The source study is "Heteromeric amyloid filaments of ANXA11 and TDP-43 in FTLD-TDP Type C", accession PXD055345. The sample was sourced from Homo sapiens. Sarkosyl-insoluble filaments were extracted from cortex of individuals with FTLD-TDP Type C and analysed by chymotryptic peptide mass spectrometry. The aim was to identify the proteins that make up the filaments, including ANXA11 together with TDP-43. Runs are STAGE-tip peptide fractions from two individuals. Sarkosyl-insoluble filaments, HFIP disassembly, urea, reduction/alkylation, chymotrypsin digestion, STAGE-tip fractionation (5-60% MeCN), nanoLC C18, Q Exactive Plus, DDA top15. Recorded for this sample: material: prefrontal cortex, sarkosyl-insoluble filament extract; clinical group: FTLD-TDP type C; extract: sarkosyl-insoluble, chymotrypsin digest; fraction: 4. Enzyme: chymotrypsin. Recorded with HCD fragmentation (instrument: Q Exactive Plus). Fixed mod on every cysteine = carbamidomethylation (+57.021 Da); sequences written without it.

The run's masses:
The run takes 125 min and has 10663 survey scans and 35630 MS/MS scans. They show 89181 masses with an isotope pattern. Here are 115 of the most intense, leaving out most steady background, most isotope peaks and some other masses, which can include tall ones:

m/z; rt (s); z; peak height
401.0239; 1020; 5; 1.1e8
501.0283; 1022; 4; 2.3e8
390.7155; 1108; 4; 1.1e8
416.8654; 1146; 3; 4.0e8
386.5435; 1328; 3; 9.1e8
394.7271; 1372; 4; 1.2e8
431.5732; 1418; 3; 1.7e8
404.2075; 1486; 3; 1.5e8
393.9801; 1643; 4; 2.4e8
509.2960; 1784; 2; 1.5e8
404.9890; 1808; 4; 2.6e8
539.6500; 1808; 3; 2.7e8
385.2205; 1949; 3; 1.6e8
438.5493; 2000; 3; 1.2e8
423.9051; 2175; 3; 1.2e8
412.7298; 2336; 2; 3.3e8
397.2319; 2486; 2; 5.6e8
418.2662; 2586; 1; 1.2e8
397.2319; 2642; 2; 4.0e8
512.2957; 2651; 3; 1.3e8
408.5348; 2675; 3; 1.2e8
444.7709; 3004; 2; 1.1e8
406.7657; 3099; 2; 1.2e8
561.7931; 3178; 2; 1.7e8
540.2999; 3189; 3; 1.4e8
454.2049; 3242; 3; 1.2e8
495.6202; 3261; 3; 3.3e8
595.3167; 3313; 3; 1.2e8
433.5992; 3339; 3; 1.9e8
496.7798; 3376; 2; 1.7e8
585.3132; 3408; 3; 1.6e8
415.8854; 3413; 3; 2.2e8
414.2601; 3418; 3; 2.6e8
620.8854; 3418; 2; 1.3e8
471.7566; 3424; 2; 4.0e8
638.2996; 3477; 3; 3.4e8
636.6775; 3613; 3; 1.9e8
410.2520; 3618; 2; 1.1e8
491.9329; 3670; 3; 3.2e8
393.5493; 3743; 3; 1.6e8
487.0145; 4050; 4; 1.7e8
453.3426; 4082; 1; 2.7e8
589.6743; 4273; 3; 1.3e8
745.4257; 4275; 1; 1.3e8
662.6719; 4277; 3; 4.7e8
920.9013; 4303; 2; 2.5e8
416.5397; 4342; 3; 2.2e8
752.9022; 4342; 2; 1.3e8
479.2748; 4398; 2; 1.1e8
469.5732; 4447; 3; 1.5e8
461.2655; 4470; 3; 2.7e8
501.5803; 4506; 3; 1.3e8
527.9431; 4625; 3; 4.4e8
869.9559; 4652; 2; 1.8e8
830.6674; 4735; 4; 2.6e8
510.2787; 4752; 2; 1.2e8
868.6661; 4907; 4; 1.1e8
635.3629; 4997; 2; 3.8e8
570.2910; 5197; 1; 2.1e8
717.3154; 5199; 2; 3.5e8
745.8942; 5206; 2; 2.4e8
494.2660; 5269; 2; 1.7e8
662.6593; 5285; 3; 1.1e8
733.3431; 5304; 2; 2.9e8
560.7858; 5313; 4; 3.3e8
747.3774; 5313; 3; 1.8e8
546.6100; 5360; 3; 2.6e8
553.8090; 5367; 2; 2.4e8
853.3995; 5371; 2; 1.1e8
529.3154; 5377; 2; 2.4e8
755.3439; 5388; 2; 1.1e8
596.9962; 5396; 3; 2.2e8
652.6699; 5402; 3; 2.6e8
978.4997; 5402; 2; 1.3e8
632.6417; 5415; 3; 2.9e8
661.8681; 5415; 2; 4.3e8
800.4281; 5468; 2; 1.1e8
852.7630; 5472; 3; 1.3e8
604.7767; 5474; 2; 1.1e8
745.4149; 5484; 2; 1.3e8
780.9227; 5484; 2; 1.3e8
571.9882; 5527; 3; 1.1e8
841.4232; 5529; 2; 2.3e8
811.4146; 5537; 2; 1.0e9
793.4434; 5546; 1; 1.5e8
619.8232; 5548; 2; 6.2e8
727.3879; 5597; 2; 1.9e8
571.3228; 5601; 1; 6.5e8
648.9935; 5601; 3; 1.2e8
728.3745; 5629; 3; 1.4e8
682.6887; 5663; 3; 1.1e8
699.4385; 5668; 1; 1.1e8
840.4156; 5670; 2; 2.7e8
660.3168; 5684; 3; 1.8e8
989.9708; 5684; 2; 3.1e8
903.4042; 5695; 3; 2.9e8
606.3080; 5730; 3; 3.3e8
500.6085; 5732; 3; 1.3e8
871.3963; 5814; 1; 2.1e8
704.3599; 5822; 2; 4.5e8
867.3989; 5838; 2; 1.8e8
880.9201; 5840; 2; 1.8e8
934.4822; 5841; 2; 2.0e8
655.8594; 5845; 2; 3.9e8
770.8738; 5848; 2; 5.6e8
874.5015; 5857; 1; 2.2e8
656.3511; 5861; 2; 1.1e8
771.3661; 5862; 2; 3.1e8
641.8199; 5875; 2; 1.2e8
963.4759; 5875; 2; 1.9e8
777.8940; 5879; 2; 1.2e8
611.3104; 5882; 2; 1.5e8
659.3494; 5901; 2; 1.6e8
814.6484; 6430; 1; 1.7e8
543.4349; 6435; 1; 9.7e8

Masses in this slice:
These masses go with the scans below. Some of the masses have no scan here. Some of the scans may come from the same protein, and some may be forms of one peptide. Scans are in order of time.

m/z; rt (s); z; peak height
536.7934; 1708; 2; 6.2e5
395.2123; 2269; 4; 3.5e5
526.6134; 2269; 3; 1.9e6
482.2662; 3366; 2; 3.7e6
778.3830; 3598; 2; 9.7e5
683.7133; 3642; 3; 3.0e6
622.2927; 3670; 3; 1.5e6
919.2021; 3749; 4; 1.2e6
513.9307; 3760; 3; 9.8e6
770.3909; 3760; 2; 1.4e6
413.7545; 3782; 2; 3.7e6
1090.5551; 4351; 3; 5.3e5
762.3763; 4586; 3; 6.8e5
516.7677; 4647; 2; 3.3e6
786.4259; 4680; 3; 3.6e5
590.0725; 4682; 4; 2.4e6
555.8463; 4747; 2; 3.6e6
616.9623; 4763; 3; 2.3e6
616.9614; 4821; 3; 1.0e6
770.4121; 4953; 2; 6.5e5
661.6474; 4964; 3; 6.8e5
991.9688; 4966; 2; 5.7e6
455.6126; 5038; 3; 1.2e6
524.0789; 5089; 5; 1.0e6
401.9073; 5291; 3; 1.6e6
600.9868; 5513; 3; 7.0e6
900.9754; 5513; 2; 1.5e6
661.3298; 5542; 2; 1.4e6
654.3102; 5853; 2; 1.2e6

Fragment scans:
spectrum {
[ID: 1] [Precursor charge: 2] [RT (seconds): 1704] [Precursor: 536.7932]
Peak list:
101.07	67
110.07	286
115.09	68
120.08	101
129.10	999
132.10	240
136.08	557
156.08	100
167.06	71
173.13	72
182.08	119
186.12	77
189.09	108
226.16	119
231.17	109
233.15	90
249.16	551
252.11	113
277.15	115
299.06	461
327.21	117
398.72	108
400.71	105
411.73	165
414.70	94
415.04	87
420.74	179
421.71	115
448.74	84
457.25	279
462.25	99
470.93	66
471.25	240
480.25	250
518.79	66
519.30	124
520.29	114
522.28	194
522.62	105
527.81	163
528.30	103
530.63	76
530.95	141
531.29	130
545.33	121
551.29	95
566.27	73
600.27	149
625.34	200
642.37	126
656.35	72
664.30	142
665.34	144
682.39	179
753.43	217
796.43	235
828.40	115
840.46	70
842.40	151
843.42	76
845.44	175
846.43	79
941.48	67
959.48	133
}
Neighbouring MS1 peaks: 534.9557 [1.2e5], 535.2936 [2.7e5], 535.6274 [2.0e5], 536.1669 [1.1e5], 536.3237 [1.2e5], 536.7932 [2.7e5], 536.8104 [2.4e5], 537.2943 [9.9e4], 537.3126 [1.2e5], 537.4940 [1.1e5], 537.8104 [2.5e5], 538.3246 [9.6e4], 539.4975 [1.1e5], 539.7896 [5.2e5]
Interpretation: IYNHKGEVL
Conf.: 0.99
Peak annotations: 136.08 = imm Y | 249.16 = a2 | 110.07 = imm H | 480.25 = y8++ | 132.10 = y1 | 471.25 = b8++ | 796.43 = y7 | 682.39 = y6 | 959.48 = y8 | 545.33 = y5 | 421.71 = b7++ | 277.15 = b2 | 231.17 = y2 | 398.72 = y7++ | 528.30 = y5-NH3 | 656.35 = b5 | 941.48 = b8

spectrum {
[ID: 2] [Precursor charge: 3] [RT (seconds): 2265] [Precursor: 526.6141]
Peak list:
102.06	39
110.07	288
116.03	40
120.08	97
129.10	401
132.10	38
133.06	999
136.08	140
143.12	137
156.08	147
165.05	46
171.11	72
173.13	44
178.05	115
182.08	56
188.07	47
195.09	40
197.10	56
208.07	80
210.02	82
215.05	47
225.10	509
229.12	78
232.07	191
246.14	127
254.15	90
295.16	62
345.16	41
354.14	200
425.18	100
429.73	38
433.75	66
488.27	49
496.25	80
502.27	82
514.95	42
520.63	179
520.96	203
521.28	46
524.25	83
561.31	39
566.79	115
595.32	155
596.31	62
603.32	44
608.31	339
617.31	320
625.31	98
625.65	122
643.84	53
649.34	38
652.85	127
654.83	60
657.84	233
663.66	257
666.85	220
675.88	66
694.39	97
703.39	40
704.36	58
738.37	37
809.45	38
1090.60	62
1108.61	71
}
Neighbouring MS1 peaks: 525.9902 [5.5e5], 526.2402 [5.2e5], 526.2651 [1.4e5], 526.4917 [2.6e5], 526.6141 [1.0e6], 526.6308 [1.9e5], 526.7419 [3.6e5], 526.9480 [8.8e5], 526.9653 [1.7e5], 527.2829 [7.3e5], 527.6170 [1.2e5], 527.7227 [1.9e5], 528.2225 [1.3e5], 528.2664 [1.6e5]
Interpretation: SHEAVKTHIETVIN
Conf.: 0.99
Peak annotations: 133.06 = y1 | 225.10 = b2 | 608.31 = b11-H2O++ | 617.31 = b11++ | 110.07 = imm H | 657.84 = b12-H2O++ | 666.85 = b12++ | 354.14 = b3 | 143.12 = int AV-CO | 246.14 = y2 | 566.79 = b10++ | 425.18 = b4 | 524.25 = b5 | 502.27 = b9++ | 496.25 = a5 | 229.12 = y2-NH3 | 171.11 = int AV | 197.10 = a2 | 116.03 = y1-NH3 | 102.06 = imm E

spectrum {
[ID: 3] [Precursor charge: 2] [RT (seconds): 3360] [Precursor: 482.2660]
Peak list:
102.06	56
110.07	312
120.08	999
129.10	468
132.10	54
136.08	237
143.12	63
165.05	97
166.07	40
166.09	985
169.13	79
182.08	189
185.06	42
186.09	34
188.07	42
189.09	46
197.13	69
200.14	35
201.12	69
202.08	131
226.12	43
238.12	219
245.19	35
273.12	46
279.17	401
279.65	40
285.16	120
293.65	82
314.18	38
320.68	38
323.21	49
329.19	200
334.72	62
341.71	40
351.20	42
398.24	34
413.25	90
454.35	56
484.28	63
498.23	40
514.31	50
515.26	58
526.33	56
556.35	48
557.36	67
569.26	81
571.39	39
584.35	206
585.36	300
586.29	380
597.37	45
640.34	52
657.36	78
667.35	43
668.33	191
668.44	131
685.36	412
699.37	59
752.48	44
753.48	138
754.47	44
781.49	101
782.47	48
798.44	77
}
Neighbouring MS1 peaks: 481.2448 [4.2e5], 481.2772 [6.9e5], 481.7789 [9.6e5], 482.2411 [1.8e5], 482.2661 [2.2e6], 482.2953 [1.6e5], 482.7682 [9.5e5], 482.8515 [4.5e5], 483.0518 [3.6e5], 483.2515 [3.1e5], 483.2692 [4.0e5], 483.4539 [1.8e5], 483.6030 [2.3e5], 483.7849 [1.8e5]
Interpretation: SNAKNAVLF
Conf.: 0.99
Peak annotations: 120.08 = imm F | 166.09 = y1 | 685.36 = b7 | 279.17 = y2 | 586.29 = b6 | 668.33 = b7-NH3 | 202.08 = b2 | 413.25 = int KNAV | 293.65 = b6++ | 569.26 = b6-NH3 | 798.44 = b8 | 515.26 = b5 | 273.12 = b3 | 667.35 = b7-H2O | 185.06 = b2-NH3 | 498.23 = b5-NH3 | 314.18 = int NAK | 200.14 = int AK | 186.09 = int NA

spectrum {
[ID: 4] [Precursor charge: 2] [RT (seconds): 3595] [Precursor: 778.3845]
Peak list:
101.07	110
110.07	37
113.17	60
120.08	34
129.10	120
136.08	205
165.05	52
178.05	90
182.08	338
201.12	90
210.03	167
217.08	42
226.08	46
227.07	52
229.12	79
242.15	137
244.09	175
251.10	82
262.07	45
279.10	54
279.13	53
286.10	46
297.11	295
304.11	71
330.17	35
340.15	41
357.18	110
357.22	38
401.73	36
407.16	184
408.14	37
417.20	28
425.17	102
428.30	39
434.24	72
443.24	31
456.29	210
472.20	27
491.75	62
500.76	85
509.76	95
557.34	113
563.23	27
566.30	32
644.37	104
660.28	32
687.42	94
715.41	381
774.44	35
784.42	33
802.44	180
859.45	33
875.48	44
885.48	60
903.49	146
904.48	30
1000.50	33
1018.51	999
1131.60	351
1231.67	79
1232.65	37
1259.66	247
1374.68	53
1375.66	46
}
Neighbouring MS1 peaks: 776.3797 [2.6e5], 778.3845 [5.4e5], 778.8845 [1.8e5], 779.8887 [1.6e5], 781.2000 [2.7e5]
Interpretation: SRIVTSASTDLQDY
Conf.: 0.99
Peak annotations: 1018.51 = b10 | 715.41 = b7 | 1131.60 = b11 | 182.08 = y1 | 297.11 = y2 | 1259.66 = b12 | 456.29 = b4 | 136.08 = imm Y | 407.16 = y3-H2O | 802.44 = b8 | 244.09 = int QD | 903.49 = b9 | 242.15 = int LQ | 557.34 = b5 | 357.18 = int DLQ | 101.07 = imm Q | 644.37 = b6 | 425.17 = y3 | 509.76 = b10++ | 687.42 = a7 | 201.12 = int VT | 500.76 = b10-H2O++ | 1231.67 = a12 | 229.12 = int DL | 304.11 = int STD | 885.48 = b9-H2O | 1374.68 = b13 | 286.10 = int STD-H2O | 217.08 = int TD | 428.30 = a4 | 357.22 = b3 | 408.14 = y3-NH3 | 401.73 = b8++ | 330.17 = int TDL | 1000.50 = b10-H2O | 566.30 = b11++ | 443.24 = b9-H2O++ | 417.20 = int STDL | 472.20 = int DLQD

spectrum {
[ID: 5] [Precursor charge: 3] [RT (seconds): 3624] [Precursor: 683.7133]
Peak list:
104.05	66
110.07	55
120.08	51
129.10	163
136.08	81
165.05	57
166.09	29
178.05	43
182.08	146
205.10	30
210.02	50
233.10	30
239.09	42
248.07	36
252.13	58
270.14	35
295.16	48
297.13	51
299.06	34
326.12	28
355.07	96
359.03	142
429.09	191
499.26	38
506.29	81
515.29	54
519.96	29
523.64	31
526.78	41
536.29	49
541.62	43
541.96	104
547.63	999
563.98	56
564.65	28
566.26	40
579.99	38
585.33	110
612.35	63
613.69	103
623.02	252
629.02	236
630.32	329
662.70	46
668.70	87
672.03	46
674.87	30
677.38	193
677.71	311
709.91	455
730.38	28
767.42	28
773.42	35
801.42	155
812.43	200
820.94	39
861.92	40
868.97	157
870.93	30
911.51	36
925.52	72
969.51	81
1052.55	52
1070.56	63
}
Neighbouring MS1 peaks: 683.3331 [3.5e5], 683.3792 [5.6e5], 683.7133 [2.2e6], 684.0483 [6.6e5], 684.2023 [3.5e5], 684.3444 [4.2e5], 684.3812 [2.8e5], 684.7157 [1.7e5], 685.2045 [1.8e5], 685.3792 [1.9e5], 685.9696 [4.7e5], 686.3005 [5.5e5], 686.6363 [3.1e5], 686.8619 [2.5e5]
Interpretation: KTERDVSVRQRAVDLLY picked at isotope +1
Conf.: 0.90
Peak annotations: 709.91 = y12++ | 630.32 = b5 | 677.71 = precursor-NH3+++ | 812.43 = b14-NH3++ | 677.38 = precursor-H2O+++ | 868.97 = b15-NH3++ | 182.08 = y1 | 136.08 = imm Y | 925.52 = b16-NH3++ | 563.98 = y14+++ | 515.29 = b4 | 536.29 = b9++ | 295.16 = y2 | 820.94 = b14++ | 767.42 = y13++

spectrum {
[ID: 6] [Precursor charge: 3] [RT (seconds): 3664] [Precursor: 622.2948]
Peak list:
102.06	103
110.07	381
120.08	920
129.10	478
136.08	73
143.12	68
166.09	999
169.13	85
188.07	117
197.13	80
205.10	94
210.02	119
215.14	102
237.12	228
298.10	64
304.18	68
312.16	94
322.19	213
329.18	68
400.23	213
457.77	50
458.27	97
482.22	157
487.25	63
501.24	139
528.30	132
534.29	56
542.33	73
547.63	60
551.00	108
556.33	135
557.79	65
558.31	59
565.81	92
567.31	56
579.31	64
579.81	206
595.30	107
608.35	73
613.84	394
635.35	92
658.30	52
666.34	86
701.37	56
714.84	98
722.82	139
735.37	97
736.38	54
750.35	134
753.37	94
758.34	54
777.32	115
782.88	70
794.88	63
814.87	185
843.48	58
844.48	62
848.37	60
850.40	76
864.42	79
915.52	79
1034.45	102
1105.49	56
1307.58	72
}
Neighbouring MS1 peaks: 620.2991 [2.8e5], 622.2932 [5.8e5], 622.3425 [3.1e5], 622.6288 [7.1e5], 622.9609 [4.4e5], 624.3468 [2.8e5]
Interpretation: ALHCIASVGSREM(ox)AEAF
Conf.: 0.99
Peak annotations: 166.09 = y1 | 120.08 = imm F | 110.07 = imm H | 237.12 = y2 | 322.19 = b3 | 400.23 = int VGSR | 814.87 = b15++ | 482.22 = b4 | 750.35 = b14++ | 595.30 = b5 | 102.06 = imm E | 714.84 = b13++ | 735.37 = b7-H2O | 753.37 = b7 | 666.34 = b6 | 850.40 = b16++ | 304.18 = b3-H2O | 298.10 = int HC | 567.31 = a5

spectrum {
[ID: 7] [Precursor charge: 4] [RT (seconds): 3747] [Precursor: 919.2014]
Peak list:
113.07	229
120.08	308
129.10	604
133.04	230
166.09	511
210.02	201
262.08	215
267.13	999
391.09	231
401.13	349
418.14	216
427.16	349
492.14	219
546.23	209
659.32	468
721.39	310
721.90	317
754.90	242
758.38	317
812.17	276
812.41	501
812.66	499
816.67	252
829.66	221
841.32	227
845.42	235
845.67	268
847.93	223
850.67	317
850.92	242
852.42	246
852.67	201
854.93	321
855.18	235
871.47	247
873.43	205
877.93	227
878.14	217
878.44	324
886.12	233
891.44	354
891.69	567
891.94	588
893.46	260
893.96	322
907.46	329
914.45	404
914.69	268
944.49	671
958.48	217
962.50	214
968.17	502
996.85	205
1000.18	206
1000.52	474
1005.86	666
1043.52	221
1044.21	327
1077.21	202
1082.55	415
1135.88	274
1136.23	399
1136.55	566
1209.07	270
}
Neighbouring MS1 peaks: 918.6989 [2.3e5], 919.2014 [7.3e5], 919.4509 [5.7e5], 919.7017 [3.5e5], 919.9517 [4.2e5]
Interpretation: GMNDKIVIEKQGKGTADETSKSGKQSIAIDDCTF picked at isotope +2
Conf.: 0.75
Other candidates: GMNDKIVIEKQGKGTADETSKSGKQ(deam)SIAIDDCTF picked at isotope +1 (prob. 0.05); GMNDKIVIEKQ(deam)GKGTADETSKSGKQSIAIDDCTF picked at isotope +1 (prob. 0.05)
The 1 Da shift has two readings: isotope or deamidation.
Peak annotations for the leading candidate: 267.13 = y2 | 944.49 = b27+++ | 1005.86 = b29+++ | 166.09 = y1 | 968.17 = b28+++ | 1000.52 = b9 | 659.32 = b6 | 1082.55 = b31+++ | 914.45 = precursor-NH3++++ | 891.44 = y25+++ | 427.16 = y3 | 1044.21 = b30+++ | 893.96 = b17++ iso1 | 721.90 = b13++ iso1 | 758.38 = b7 | 721.39 = b13++ | 120.08 = imm F | 1135.88 = b32+++ | 893.46 = b17++ | 871.47 = b8 | 391.09 = int DDC | 133.04 = imm C(cam) | 1043.52 = b20-NH3++ | 492.14 = int DDCT | 418.14 = b4 | 262.08 = int CT | 546.23 = b5

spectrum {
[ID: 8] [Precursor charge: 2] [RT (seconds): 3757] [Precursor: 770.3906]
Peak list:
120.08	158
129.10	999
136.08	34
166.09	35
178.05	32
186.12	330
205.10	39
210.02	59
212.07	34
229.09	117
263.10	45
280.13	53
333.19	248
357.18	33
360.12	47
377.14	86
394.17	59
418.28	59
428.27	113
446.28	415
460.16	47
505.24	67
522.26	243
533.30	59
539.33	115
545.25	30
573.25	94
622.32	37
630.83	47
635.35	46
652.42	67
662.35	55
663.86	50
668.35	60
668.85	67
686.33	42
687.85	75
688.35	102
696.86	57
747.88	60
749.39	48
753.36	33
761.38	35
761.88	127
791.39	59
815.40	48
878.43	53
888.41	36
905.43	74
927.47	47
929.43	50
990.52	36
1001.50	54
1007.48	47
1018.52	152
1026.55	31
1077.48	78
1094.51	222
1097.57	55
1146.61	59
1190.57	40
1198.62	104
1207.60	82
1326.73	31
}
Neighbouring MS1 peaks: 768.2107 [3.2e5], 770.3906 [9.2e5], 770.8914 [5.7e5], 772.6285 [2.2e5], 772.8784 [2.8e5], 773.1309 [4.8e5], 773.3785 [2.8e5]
Interpretation: FGKISEENIKNNF
Conf.: 0.99
Peak annotations: 446.28 = b4 | 186.12 = int GK | 333.19 = b3 | 522.26 = y4 | 1094.51 = y9 | 120.08 = imm F | 1018.52 = b9 | 761.88 = precursor-NH3++ | 229.09 = int NN | 428.27 = b4-H2O | 688.35 = y12-NH3++ | 377.14 = y3-NH3 | 1207.60 = y10 | 1077.48 = y9-NH3 | 687.85 = b12++ | 905.43 = b8 | 668.85 = y11++ iso1 | 505.24 = y4-NH3 | 668.35 = y11++ | 533.30 = b5 | 1146.61 = b10 | 418.28 = a4 | 394.17 = y3 | 791.39 = b7 | 696.86 = y12++ | 662.35 = b6 | 1001.50 = b9-NH3 | 280.13 = y2 | 878.43 = y7 | 749.39 = y6 | 460.16 = int SEEN | 630.83 = b11++ | 1007.48 = y8 | 635.35 = y5 | 263.10 = y2-NH3 | 1190.57 = y10-NH3 | 205.10 = b2 | 622.32 = b11-NH3++ | 888.41 = b8-NH3 | 990.52 = a9 | 166.09 = y1 | 761.38 = precursor-H2O++

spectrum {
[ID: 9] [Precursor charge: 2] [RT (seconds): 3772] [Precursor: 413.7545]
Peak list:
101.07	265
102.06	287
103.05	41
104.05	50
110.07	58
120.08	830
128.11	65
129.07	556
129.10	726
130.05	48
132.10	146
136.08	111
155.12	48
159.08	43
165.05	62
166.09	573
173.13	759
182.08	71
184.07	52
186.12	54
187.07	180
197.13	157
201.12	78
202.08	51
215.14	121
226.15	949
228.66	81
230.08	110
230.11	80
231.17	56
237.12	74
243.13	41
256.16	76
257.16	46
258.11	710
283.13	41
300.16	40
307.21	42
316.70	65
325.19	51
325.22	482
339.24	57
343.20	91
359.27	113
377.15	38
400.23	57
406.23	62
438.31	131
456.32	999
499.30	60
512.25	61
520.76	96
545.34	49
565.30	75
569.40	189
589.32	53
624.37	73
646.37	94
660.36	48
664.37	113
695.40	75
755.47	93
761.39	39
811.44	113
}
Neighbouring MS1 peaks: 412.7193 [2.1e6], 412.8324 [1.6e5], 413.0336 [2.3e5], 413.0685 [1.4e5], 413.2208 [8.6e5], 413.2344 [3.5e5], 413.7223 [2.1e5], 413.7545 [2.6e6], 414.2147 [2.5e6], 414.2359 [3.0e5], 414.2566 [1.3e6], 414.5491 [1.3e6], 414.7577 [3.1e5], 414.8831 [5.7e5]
Interpretation: AGEIPKVL
Conf.: 0.99
Peak annotations: 456.32 = y4 | 258.11 = b3 | 129.07 = b2 | 325.22 = int PKV | 102.06 = imm E | 101.07 = a2 | 569.40 = y5 | 132.10 = y1 | 438.31 = y4-H2O | 359.27 = y3 | 755.47 = y7 | 228.66 = y4++ | 230.11 = a3 | 695.40 = b7 | 339.24 = int IPK | 231.17 = y2 | 300.16 = int GEI

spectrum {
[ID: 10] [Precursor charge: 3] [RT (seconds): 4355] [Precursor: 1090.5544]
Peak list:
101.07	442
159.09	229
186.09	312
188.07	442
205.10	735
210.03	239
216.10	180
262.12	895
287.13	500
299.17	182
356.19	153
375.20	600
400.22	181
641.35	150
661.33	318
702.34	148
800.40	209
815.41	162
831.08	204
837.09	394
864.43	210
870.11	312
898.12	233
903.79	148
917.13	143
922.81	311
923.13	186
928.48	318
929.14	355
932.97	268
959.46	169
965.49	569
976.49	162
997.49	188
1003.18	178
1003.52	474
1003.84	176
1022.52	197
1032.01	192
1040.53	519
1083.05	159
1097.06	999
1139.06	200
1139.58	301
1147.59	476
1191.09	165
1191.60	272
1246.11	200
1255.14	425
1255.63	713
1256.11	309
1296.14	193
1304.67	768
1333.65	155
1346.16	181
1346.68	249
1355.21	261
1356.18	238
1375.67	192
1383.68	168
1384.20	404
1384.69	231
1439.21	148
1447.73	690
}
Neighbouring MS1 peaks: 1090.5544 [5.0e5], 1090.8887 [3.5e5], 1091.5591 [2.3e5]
Interpretation: ITQQGIKSQHQTKEEQSQITSQVTGQIGW picked at isotope +1
Conf.: 0.99
Peak annotations: 1097.06 = b19++ | 262.12 = y2 | 1304.67 = b23++ | 205.10 = y1 | 1255.63 = b22++ iso1 | 1447.73 = b26++ | 375.20 = y3 | 1040.53 = b18++ | 287.13 = int TGQ | 1147.59 = b20++ | 101.07 = imm Q | 1255.14 = b22++ | 661.33 = y6 | 186.09 = int QG | 1191.60 = b21++ iso1 | 932.97 = b16++ | 1355.21 = b24++ | 1346.68 = b24-NH3++ | 159.09 = imm W | 1246.11 = b22-H2O++ | 1139.06 = b20-NH3++ | 1296.14 = b23-NH3++ | 1032.01 = b18-NH3++ | 299.17 = int QGI | 400.22 = int TGQI | 1346.16 = b24-H2O++ | 216.10 = int SQ | 1383.68 = b25++ | 1191.09 = b21++ | 976.49 = b17++ | 356.19 = int GQIG | 641.35 = b6 | 1439.21 = b26-NH3++

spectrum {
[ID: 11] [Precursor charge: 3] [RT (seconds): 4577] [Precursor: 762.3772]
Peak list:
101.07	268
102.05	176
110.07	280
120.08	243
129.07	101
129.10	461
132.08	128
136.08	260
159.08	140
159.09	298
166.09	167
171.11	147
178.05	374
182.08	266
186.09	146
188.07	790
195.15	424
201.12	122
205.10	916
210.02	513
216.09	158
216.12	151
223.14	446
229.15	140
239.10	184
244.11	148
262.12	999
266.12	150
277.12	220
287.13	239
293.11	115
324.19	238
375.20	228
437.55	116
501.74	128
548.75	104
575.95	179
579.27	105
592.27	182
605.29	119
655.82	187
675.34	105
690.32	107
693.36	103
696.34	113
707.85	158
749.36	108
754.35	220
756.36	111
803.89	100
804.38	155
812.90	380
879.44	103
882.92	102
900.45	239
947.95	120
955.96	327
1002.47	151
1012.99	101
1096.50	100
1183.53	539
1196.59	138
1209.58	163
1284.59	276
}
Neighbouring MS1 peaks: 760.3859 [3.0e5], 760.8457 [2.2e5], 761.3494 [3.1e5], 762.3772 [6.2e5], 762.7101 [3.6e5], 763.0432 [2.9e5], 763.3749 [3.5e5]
Interpretation: HQTKEEQSQITSQVTGQIGW
Conf.: 0.90
Peak annotations: 262.12 = y2 | 205.10 = y1 | 812.90 = b14++ | 955.96 = b17++ | 159.09 = imm W | 110.07 = imm H | 101.07 = imm Q | 287.13 = int TGQ | 375.20 = y3 | 754.35 = b13-H2O++ | 655.82 = b11++ | 102.05 = imm E | 1209.58 = b10 | 804.38 = b14-NH3++ | 266.12 = b2 | 244.11 = y2-H2O | 605.29 = b10++ | 690.32 = b12-H2O++ | 548.75 = b9++ | 882.92 = b16-H2O++ | 803.89 = b14-H2O++ | 1096.50 = b9

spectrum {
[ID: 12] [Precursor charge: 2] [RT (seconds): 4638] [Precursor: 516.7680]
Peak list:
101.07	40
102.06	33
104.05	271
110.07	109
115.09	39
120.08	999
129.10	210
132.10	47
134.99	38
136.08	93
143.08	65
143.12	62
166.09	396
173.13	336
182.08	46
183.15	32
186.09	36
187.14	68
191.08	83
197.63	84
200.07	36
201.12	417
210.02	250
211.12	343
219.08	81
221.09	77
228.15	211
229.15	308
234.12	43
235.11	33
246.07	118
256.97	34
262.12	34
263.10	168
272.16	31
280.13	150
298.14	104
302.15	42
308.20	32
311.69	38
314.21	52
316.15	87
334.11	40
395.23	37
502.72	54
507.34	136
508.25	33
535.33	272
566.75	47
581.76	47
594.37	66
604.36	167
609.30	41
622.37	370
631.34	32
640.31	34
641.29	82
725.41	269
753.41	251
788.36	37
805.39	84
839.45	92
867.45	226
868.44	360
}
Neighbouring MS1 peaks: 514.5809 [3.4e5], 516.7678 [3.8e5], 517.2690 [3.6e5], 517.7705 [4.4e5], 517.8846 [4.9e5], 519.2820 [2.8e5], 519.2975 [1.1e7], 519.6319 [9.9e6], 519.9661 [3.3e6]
Interpretation: ARPPISMNF
Conf.: 0.95
Peak annotations: 120.08 = imm F | 201.12 = int IS | 166.09 = y1 | 622.37 = b6 | 211.12 = b2-NH3 | 173.13 = int IS-CO | 535.33 = b5 | 104.05 = imm M | 725.41 = a7 | 753.41 = b7 | 867.45 = b8 | 228.15 = b2 | 263.10 = y2-NH3 | 604.36 = b6-H2O | 280.13 = y2 | 507.34 = a5 | 839.45 = a8 | 805.39 = y7 | 191.08 = int SM-CO | 219.08 = int SM | 594.37 = a6 | 311.69 = b6++ | 395.23 = int PPIS | 640.31 = int PPISMN | 262.12 = y2-H2O | 508.25 = precursor-NH3++ | 308.20 = int PPI

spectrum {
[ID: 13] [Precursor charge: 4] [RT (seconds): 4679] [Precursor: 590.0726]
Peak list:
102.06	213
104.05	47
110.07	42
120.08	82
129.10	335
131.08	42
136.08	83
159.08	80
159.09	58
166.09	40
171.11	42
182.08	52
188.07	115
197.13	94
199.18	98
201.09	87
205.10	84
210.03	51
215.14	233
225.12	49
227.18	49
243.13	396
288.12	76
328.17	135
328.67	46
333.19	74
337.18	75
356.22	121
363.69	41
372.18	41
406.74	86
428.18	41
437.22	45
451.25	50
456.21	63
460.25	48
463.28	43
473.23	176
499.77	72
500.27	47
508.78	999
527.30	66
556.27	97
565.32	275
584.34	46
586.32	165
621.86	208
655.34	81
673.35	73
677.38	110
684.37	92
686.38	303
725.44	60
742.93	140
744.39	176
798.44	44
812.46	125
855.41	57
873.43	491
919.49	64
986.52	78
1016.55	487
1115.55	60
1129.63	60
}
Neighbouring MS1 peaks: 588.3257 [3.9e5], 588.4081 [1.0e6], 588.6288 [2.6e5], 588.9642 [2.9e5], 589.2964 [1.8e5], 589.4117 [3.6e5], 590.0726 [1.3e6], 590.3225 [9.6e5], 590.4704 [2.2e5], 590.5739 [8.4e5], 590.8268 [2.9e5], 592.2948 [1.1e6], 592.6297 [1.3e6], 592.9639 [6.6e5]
Interpretation: KESQISAEIELLPTNDKKKW
Conf.: 0.99
Peak annotations: 508.78 = y8++ | 873.43 = b8 | 1016.55 = y8 | 243.13 = int EI | 686.38 = y11++ | 565.32 = y9++ | 215.14 = int EI-CO | 102.06 = imm E | 621.86 = y10++ | 744.39 = b7 | 473.23 = b4 | 586.32 = b5 | 742.93 = y12++ | 328.17 = b6-H2O++ | 356.22 = int IEL | 677.38 = y11-H2O++ | 199.18 = int LL-CO | 684.37 = int PTNDKK | 201.09 = int AE | 205.10 = y1 | 655.34 = b6-H2O | 159.08 = int SA | 986.52 = b9 | 288.12 = int SAE | 337.18 = b6++ | 333.19 = y2 | 673.35 = b6 | 499.77 = y8-H2O++ | 919.49 = y7 | 456.21 = b4-NH3 | 1129.63 = y9 | 1115.55 = b10 | 159.09 = imm W | 855.41 = b8-H2O | 451.25 = y7-H2O++ | 225.12 = int EI-H2O | 227.18 = int LL | 460.25 = y7++ | 500.27 = y8-NH3++ | 437.22 = b8++ | 798.44 = y13-H2O++ | 131.08 = int SA-CO | 428.18 = int PTND | 363.69 = b7-H2O++ | 372.18 = int EIE

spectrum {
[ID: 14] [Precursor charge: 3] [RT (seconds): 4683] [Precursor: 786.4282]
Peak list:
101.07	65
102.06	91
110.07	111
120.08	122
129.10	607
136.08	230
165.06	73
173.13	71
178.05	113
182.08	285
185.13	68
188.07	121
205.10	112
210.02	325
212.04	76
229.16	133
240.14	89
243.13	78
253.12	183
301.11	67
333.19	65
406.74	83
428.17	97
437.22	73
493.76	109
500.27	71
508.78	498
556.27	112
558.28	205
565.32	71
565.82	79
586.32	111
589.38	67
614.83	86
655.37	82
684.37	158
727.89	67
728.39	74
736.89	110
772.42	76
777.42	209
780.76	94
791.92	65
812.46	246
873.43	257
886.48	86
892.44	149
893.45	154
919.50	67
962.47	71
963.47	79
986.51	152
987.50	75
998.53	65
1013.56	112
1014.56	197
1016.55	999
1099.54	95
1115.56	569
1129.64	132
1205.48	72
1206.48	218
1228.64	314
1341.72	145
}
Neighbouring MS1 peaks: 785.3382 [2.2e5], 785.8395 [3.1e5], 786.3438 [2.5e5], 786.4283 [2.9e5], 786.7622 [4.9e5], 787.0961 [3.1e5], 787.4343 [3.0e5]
Same neutral mass as scan 13, at another charge and at about the same time. Shared peaks include scan 13's b10, y1, y2, y7, y8, y8++, y9 and y9++.
Interpretation: KESQISAEIELLPTNDKKKW
Conf.: 0.99
Peak annotations: 1016.55 = y8 | 1115.56 = b10 | 508.78 = y8++ | 1228.64 = b11 | 873.43 = b8 | 558.28 = b10++ | 684.37 = int PTNDKK | 986.51 = b9 | 1341.72 = b12 | 1129.64 = y9 | 205.10 = y1 | 556.27 = int PTNDK | 586.32 = b5 | 493.76 = b9++ | 428.17 = int PTND | 780.76 = precursor-NH3+++ | 102.06 = imm E | 240.14 = b2-H2O | 886.48 = y15++ | 614.83 = b11++ | 565.82 = y9++ iso1 | 243.13 = int EI | 437.22 = b8++ | 565.32 = y9++ | 589.38 = y4 | 919.50 = y7 | 333.19 = y2 | 101.07 = imm Q | 998.53 = y8-H2O

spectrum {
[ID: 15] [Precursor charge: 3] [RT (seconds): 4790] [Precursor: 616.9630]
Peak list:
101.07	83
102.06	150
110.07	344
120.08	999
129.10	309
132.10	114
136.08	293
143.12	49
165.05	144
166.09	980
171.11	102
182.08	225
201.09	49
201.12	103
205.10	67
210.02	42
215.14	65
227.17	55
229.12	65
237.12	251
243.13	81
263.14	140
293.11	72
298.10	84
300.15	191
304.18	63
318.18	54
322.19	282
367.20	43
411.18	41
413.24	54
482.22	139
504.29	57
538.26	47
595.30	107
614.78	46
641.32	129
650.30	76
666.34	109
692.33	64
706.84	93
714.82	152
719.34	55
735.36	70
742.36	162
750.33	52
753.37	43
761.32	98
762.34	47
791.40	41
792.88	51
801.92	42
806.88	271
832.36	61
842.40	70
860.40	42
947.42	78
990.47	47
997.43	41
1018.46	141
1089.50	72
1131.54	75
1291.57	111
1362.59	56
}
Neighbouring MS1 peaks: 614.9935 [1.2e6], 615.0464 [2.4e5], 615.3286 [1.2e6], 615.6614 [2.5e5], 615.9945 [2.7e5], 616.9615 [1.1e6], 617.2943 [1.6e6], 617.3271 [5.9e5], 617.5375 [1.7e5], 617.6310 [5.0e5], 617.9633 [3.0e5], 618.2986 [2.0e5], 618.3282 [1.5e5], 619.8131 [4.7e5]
Against scan 6, this peptide measures about 16.00 Da lighter. Shared peaks include scan 6's b3, b4, b5, b6, b7, y1 and y2. Moved by the same mass, divided by the ion's charge: that scan's b13++ to 706.84, b14++ to 742.36, b15++ to 806.88, b16++ to 842.40.
Interpretation: ALHCIASVGSREMAEAF
Conf.: 0.99
Peak annotations: 120.08 = imm F | 166.09 = y1 | 110.07 = imm H | 322.19 = b3 | 806.88 = b15++ | 237.12 = y2 | 742.36 = b14++ | 102.06 = imm E | 482.22 = b4 | 641.32 = b12++ | 666.34 = b6 | 595.30 = b5 | 706.84 = b13++ | 298.10 = int HC | 735.36 = b7-H2O | 842.40 = b16++ | 304.18 = b3-H2O | 201.09 = int AE | 753.37 = b7 | 411.18 = int LHC | 997.43 = y9

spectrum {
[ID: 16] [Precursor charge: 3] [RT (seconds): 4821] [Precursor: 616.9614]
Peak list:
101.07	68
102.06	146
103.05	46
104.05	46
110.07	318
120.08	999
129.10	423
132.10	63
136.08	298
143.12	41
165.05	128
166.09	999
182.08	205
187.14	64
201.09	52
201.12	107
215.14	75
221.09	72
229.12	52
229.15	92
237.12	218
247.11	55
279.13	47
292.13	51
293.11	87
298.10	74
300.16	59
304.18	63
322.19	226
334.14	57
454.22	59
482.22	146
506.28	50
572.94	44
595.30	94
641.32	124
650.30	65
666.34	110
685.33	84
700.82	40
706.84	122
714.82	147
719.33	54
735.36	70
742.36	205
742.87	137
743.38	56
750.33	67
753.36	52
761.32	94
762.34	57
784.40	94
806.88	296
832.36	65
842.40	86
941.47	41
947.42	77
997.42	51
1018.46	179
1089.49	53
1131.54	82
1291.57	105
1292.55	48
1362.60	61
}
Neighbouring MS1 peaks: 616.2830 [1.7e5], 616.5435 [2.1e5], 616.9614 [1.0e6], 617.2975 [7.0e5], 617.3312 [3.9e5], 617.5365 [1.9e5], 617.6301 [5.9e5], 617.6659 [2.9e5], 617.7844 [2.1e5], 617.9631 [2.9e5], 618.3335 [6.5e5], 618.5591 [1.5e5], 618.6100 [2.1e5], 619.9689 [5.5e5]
Same precursor as scan 15. Shared peaks include scan 15's b7, b12++, b13++, b14++, b15++, b16++, y1 and y2.
Interpretation: ALHCIASVGSREMAEAF
Conf.: 0.99
Peak annotations: 166.09 = y1 | 120.08 = imm F | 110.07 = imm H | 806.88 = b15++ | 322.19 = b3 | 237.12 = y2 | 742.36 = b14++ | 482.22 = b4 | 102.06 = imm E | 641.32 = b12++ | 706.84 = b13++ | 666.34 = b6 | 595.30 = b5 | 842.40 = b16++ | 298.10 = int HC | 735.36 = b7-H2O | 304.18 = b3-H2O | 454.22 = a4 | 201.09 = int AE | 753.36 = b7 | 104.05 = imm M

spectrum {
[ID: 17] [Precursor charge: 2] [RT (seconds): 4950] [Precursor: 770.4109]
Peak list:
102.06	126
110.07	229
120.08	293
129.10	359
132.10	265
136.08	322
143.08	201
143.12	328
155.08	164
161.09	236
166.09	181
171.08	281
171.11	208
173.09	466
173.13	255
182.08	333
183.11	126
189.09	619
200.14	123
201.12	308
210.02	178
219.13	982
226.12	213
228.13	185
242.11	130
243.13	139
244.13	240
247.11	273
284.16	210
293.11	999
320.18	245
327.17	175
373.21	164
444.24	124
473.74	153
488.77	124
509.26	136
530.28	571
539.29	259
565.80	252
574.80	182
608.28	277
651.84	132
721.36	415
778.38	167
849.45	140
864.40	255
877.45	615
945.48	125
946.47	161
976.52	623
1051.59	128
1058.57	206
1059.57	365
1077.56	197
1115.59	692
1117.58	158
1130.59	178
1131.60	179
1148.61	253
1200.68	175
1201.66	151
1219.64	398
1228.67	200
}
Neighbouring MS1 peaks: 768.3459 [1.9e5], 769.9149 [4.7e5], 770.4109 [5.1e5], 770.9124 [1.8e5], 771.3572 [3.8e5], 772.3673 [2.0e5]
Interpretation: LNDQHLGVVTAATSL picked at isotope +1
Conf.: 0.99
Peak annotations: 219.13 = y2 | 976.52 = b9 | 189.09 = int TS | 877.45 = b8 | 530.28 = b10-H2O++ | 173.09 = int TA | 721.36 = b6 | 1219.64 = b12 | 143.12 = int LG-CO | 201.12 = y2-H2O | 171.08 = int TS-H2O | 608.28 = b5 | 132.10 = y1 | 539.29 = b10++ | 1148.61 = b11 | 565.80 = b11-H2O++ | 320.18 = y3 | 244.13 = int TAA | 161.09 = int TS-CO | 110.07 = imm H | 226.12 = int TAA-H2O | 171.11 = int LG | 143.08 = int AA | 1077.56 = b10 | 228.13 = b2 | 574.80 = b11++ | 1130.59 = b11-H2O | 778.38 = b7 | 373.21 = y4-H2O | 155.08 = int TA-H2O | 651.84 = b13-H2O++ | 444.24 = y5-H2O | 488.77 = b9++ | 200.14 = a2

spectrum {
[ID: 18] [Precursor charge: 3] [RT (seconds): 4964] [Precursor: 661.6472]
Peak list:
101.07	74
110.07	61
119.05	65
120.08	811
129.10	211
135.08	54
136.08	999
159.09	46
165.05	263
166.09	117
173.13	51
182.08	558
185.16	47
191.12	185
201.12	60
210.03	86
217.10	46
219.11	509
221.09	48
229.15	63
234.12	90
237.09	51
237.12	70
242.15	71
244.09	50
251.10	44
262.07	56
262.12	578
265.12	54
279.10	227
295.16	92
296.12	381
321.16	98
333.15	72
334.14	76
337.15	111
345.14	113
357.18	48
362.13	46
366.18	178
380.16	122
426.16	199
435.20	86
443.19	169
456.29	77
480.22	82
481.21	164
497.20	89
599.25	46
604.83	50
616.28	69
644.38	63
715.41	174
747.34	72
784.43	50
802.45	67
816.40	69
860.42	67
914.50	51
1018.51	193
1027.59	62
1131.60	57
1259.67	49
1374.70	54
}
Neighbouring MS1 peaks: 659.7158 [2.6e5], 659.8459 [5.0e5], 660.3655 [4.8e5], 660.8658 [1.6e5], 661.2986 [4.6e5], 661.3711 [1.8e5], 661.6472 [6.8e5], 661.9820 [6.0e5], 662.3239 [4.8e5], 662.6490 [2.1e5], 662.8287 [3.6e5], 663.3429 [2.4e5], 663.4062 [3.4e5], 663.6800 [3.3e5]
Compared with scan 4, this peptide measures about 427.17 Da heavier. The peaks in common include that scan's b6, b7, b8, b10, b11, b12, b13 and y1.
Interpretation: SRIVTSASTDLQDYTYY
Conf.: 0.99
Peak annotations: 136.08 = imm Y | 182.08 = y1 | 1018.51 = b10 | 715.41 = b7 | 345.14 = y2 | 456.29 = b4 | 101.07 = imm Q | 802.45 = b8 | 644.38 = b6 | 1131.60 = b11 | 1374.70 = b13 | 784.43 = b8-H2O | 1259.67 = b12 | 357.18 = int DLQ

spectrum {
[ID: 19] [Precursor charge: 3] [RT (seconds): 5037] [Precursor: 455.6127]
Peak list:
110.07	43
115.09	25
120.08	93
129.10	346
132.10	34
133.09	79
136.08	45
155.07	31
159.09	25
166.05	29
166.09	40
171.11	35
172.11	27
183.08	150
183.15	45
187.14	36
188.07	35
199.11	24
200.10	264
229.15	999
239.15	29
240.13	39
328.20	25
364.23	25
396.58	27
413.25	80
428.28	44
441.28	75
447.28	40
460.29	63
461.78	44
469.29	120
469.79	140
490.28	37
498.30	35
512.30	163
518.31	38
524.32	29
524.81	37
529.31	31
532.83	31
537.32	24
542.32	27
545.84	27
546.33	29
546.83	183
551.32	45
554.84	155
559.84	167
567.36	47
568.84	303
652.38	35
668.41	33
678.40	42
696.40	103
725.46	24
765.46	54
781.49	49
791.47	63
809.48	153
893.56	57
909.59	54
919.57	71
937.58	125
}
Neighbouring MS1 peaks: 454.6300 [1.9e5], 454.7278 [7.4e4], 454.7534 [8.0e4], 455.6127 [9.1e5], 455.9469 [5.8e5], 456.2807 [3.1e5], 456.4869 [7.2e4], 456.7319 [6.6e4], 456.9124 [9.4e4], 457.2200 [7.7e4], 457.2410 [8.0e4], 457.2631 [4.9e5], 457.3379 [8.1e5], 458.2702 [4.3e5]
Interpretation: AQKIEVRIPTPL
Conf.: 0.99
Peak annotations: 229.15 = y2 | 568.84 = b10++ | 200.10 = b2 | 559.84 = b10-H2O++ | 183.08 = b2-NH3 | 469.79 = b8++ | 413.25 = b7++ | 441.28 = b4 | 518.31 = b9++ | 498.30 = int IEVR | 171.11 = int PT-CO | 132.10 = y1 | 172.11 = a2 | 328.20 = b3 | 199.11 = int PT

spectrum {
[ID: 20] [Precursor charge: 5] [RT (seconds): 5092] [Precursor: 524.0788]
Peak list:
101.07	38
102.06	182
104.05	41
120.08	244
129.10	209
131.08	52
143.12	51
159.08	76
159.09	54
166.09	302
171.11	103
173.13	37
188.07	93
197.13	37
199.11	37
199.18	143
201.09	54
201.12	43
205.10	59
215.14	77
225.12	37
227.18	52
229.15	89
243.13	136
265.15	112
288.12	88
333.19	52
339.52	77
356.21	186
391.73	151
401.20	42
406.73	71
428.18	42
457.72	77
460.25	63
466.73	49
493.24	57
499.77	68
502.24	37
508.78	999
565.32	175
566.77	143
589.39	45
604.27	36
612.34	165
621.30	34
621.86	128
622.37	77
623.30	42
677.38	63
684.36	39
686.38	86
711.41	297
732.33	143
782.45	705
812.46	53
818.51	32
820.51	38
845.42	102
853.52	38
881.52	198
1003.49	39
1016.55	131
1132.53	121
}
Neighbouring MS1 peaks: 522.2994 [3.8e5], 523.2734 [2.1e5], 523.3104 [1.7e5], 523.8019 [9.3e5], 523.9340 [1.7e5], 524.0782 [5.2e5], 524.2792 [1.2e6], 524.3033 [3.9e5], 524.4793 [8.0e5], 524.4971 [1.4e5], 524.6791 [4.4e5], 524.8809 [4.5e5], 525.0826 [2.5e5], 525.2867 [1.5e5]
Compared with scan 14, this peptide measures about 259.09 Da heavier. Recurring here: that scan's y1, y2, y4, y8, y8++ and y9++. Shifted by that mass, divided by the ion's charge: scan 14's b5 to 845.42 (b8 here), b8 to 1132.53 (b11 here), b8++ to 566.77 (b11++ here), b9++ to 623.30 (b12++ here).
Interpretation: AGMKESQISAEIELLPTNDKKKW
Conf.: 0.99
Peak annotations: 508.78 = y8++ | 102.06 = imm E | 565.32 = y9++ | 732.33 = b7 | 566.77 = b11++ | 1016.55 = y8 | 621.86 = y10++ | 1132.53 = b11 | 845.42 = b8 | 288.12 = int SAE | 686.38 = y11++ | 339.52 = y8+++ | 457.72 = b9-H2O++ | 499.77 = y8-H2O++ | 460.25 = y7++ | 677.38 = y11-H2O++ | 205.10 = y1 | 493.24 = b10-H2O++ | 159.09 = imm W | 333.19 = y2 | 466.73 = b9++ | 589.39 = y4 | 428.18 = int PTND | 623.30 = b12++ | 401.20 = int ISAE | 104.05 = imm M | 684.36 = int PTNDKK | 1003.49 = b10 | 101.07 = a2 | 502.24 = b10++ | 604.27 = b6

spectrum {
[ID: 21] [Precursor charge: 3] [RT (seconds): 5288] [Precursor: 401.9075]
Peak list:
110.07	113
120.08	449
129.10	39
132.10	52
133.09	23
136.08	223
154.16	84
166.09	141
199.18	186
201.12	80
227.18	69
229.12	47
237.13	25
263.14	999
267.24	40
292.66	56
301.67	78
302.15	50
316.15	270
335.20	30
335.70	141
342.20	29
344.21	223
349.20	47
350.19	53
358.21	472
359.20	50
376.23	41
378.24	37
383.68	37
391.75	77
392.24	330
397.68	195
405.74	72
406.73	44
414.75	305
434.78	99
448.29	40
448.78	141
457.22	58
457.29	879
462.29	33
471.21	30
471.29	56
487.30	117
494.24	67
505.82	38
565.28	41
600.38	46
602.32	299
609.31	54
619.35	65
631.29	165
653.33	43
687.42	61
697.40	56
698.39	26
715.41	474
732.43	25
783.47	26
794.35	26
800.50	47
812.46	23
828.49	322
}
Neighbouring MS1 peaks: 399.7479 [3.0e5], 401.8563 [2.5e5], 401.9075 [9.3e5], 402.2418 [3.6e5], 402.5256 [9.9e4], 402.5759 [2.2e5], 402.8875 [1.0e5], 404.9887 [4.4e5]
Interpretation: RTTKDIILPF
Conf.: 0.99
Peak annotations: 263.14 = y2 | 715.41 = b6 | 358.21 = b6++ | 120.08 = imm F | 828.49 = b7 | 414.75 = b7++ | 602.32 = b5 | 199.18 = int II-CO | 166.09 = y1 | 487.30 = b4 | 201.12 = int DI-CO | 301.67 = b5++ | 405.74 = b7-H2O++ | 227.18 = int II | 687.42 = a6 | 292.66 = b5-H2O++ | 471.29 = b8++ | 697.40 = b6-H2O | 359.20 = b3 | 349.20 = b6-H2O++ | 229.12 = int DI | 800.50 = a7 | 462.29 = b8-H2O++ | 342.20 = int DII

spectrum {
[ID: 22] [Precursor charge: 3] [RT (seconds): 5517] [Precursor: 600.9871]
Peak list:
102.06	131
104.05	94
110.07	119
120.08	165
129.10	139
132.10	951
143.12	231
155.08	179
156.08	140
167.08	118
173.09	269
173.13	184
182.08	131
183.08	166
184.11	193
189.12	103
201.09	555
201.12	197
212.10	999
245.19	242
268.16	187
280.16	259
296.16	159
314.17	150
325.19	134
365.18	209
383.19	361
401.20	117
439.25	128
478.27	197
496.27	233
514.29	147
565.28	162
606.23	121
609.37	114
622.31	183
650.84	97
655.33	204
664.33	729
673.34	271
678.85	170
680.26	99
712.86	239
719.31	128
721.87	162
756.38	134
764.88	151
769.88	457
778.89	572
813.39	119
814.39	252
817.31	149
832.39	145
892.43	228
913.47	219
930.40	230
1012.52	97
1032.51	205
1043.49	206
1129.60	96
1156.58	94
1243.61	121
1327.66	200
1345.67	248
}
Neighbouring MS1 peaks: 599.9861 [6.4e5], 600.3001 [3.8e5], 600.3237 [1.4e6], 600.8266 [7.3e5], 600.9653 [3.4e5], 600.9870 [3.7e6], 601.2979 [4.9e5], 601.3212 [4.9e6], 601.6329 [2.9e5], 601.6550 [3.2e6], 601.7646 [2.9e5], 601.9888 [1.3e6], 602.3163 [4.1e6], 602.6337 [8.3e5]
Interpretation: EAISLIIHHDSEPNLL
Conf.: 0.99
Peak annotations: 212.10 = int PN | 132.10 = y1 | 664.33 = b12-H2O++ | 778.89 = b14++ | 201.09 = b2 | 769.88 = b14-H2O++ | 383.19 = b4-H2O | 673.34 = b12++ | 173.09 = a2 | 1345.67 = b12 | 245.19 = y2 | 712.86 = b13-H2O++ | 496.27 = b5-H2O | 1043.49 = y9-H2O | 655.33 = y6-NH3 | 1327.66 = b12-H2O | 201.12 = int IS | 184.11 = int PN-CO | 173.13 = int IS-CO | 183.08 = b2-H2O | 721.87 = b13++ | 296.16 = b3-H2O | 314.17 = b3 | 514.29 = b5 | 325.19 = int PNL | 102.06 = a1 | 110.07 = imm H | 401.20 = b4 | 1129.60 = b10 | 1156.58 = y10-H2O

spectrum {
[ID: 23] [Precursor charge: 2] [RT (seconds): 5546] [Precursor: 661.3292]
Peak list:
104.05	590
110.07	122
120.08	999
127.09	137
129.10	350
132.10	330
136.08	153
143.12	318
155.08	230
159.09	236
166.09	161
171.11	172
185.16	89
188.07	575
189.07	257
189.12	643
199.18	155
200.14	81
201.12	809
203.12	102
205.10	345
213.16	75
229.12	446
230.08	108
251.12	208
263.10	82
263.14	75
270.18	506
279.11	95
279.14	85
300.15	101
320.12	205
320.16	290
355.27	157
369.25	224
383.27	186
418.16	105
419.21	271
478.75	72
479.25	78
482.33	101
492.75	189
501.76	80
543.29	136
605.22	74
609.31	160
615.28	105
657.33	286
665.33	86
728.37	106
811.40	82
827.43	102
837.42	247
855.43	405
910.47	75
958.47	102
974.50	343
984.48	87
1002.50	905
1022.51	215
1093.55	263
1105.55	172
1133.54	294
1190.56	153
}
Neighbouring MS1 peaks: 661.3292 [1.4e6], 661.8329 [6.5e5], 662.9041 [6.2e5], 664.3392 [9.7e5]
Interpretation: DLASRNPTFMGL
Conf.: 0.99
Peak annotations: 120.08 = imm F | 1002.50 = b9 | 201.12 = a2 | 189.12 = y2 | 104.05 = imm M | 229.12 = b2 | 855.43 = b8 | 974.50 = a9 | 132.10 = y1 | 1133.54 = b10 | 320.16 = y3 | 657.33 = b6 | 419.21 = b8-H2O++ | 1093.55 = y10 | 189.07 = int MG | 837.42 = b8-H2O | 1022.51 = y9 | 251.12 = int FM-CO | 492.75 = b9-H2O++ | 1105.55 = a10 | 171.11 = y2-H2O | 1190.56 = b11 | 543.29 = b5 | 827.43 = a8 | 300.15 = b3 | 279.11 = int FM | 665.33 = y6 | 501.76 = b9++

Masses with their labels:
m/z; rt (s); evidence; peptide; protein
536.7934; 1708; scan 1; IYNHKGEVL; AP2M1
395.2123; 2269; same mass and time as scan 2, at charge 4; SHEAVKTHIETVIN; AP2A2
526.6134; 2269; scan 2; SHEAVKTHIETVIN; AP2A2
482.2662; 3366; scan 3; SNAKNAVLF; AP2A2
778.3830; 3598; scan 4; SRIVTSASTDLQDY; AP2A2
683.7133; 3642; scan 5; KTERDVSVRQRAVDLLY picked at isotope +1; AP2A2
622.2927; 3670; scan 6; ALHCIASVGSREM(ox)AEAF; AP2A2
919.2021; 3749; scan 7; GMNDKIVIEKQGKGTADETSKSGKQSIAIDDCTF picked at isotope +2 (uncertain); AP2M1
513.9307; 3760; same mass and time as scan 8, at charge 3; FGKISEENIKNNF; AP2M1
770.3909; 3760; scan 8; FGKISEENIKNNF; AP2M1
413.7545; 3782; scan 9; AGEIPKVL; AP2A2
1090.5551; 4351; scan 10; ITQQGIKSQHQTKEEQSQITSQVTGQIGW picked at isotope +1; AP2M1
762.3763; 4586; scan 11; HQTKEEQSQITSQVTGQIGW; AP2M1
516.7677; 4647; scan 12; ARPPISMNF; AP2M1
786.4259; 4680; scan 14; KESQISAEIELLPTNDKKKW; AP2M1
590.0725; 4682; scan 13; KESQISAEIELLPTNDKKKW; AP2M1
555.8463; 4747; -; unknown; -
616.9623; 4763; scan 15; ALHCIASVGSREMAEAF; AP2A2
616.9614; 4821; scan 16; ALHCIASVGSREMAEAF; AP2A2
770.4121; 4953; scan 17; LNDQHLGVVTAATSL picked at isotope +1; AP2A2
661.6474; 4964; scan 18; SRIVTSASTDLQDYTYY; AP2A2
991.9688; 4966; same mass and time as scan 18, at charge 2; SRIVTSASTDLQDYTYY; AP2A2
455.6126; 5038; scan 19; AQKIEVRIPTPL; AP2M1
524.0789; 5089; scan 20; AGMKESQISAEIELLPTNDKKKW; AP2M1
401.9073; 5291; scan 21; RTTKDIILPF; AP2M1
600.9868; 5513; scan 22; EAISLIIHHDSEPNLL; AP2A2
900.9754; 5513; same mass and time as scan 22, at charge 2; EAISLIIHHDSEPNLL; AP2A2
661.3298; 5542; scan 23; DLASRNPTFMGL; AP2A2
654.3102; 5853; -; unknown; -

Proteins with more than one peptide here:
- Scans 1, 7, 8, 10, 11, 12, 13, 14, 19, 20 and 21: 10 peptides of AP-2 complex subunit mu (AP2M1, Q96CW1). These scans cover residues 7-15, 93-105, 133-161, 215-248, 278-287, 317-328 and 359-390 of its 435 residues.
- Scans 2, 3, 4, 5, 6, 9, 15, 16, 17, 18, 22 and 23: 10 peptides of AP-2 complex subunit alpha-2 (AP2A2, O94973). These scans cover residues 119-155, 196-210, 234-250, 302-326, 361-374 and 377-393 of its 939 residues.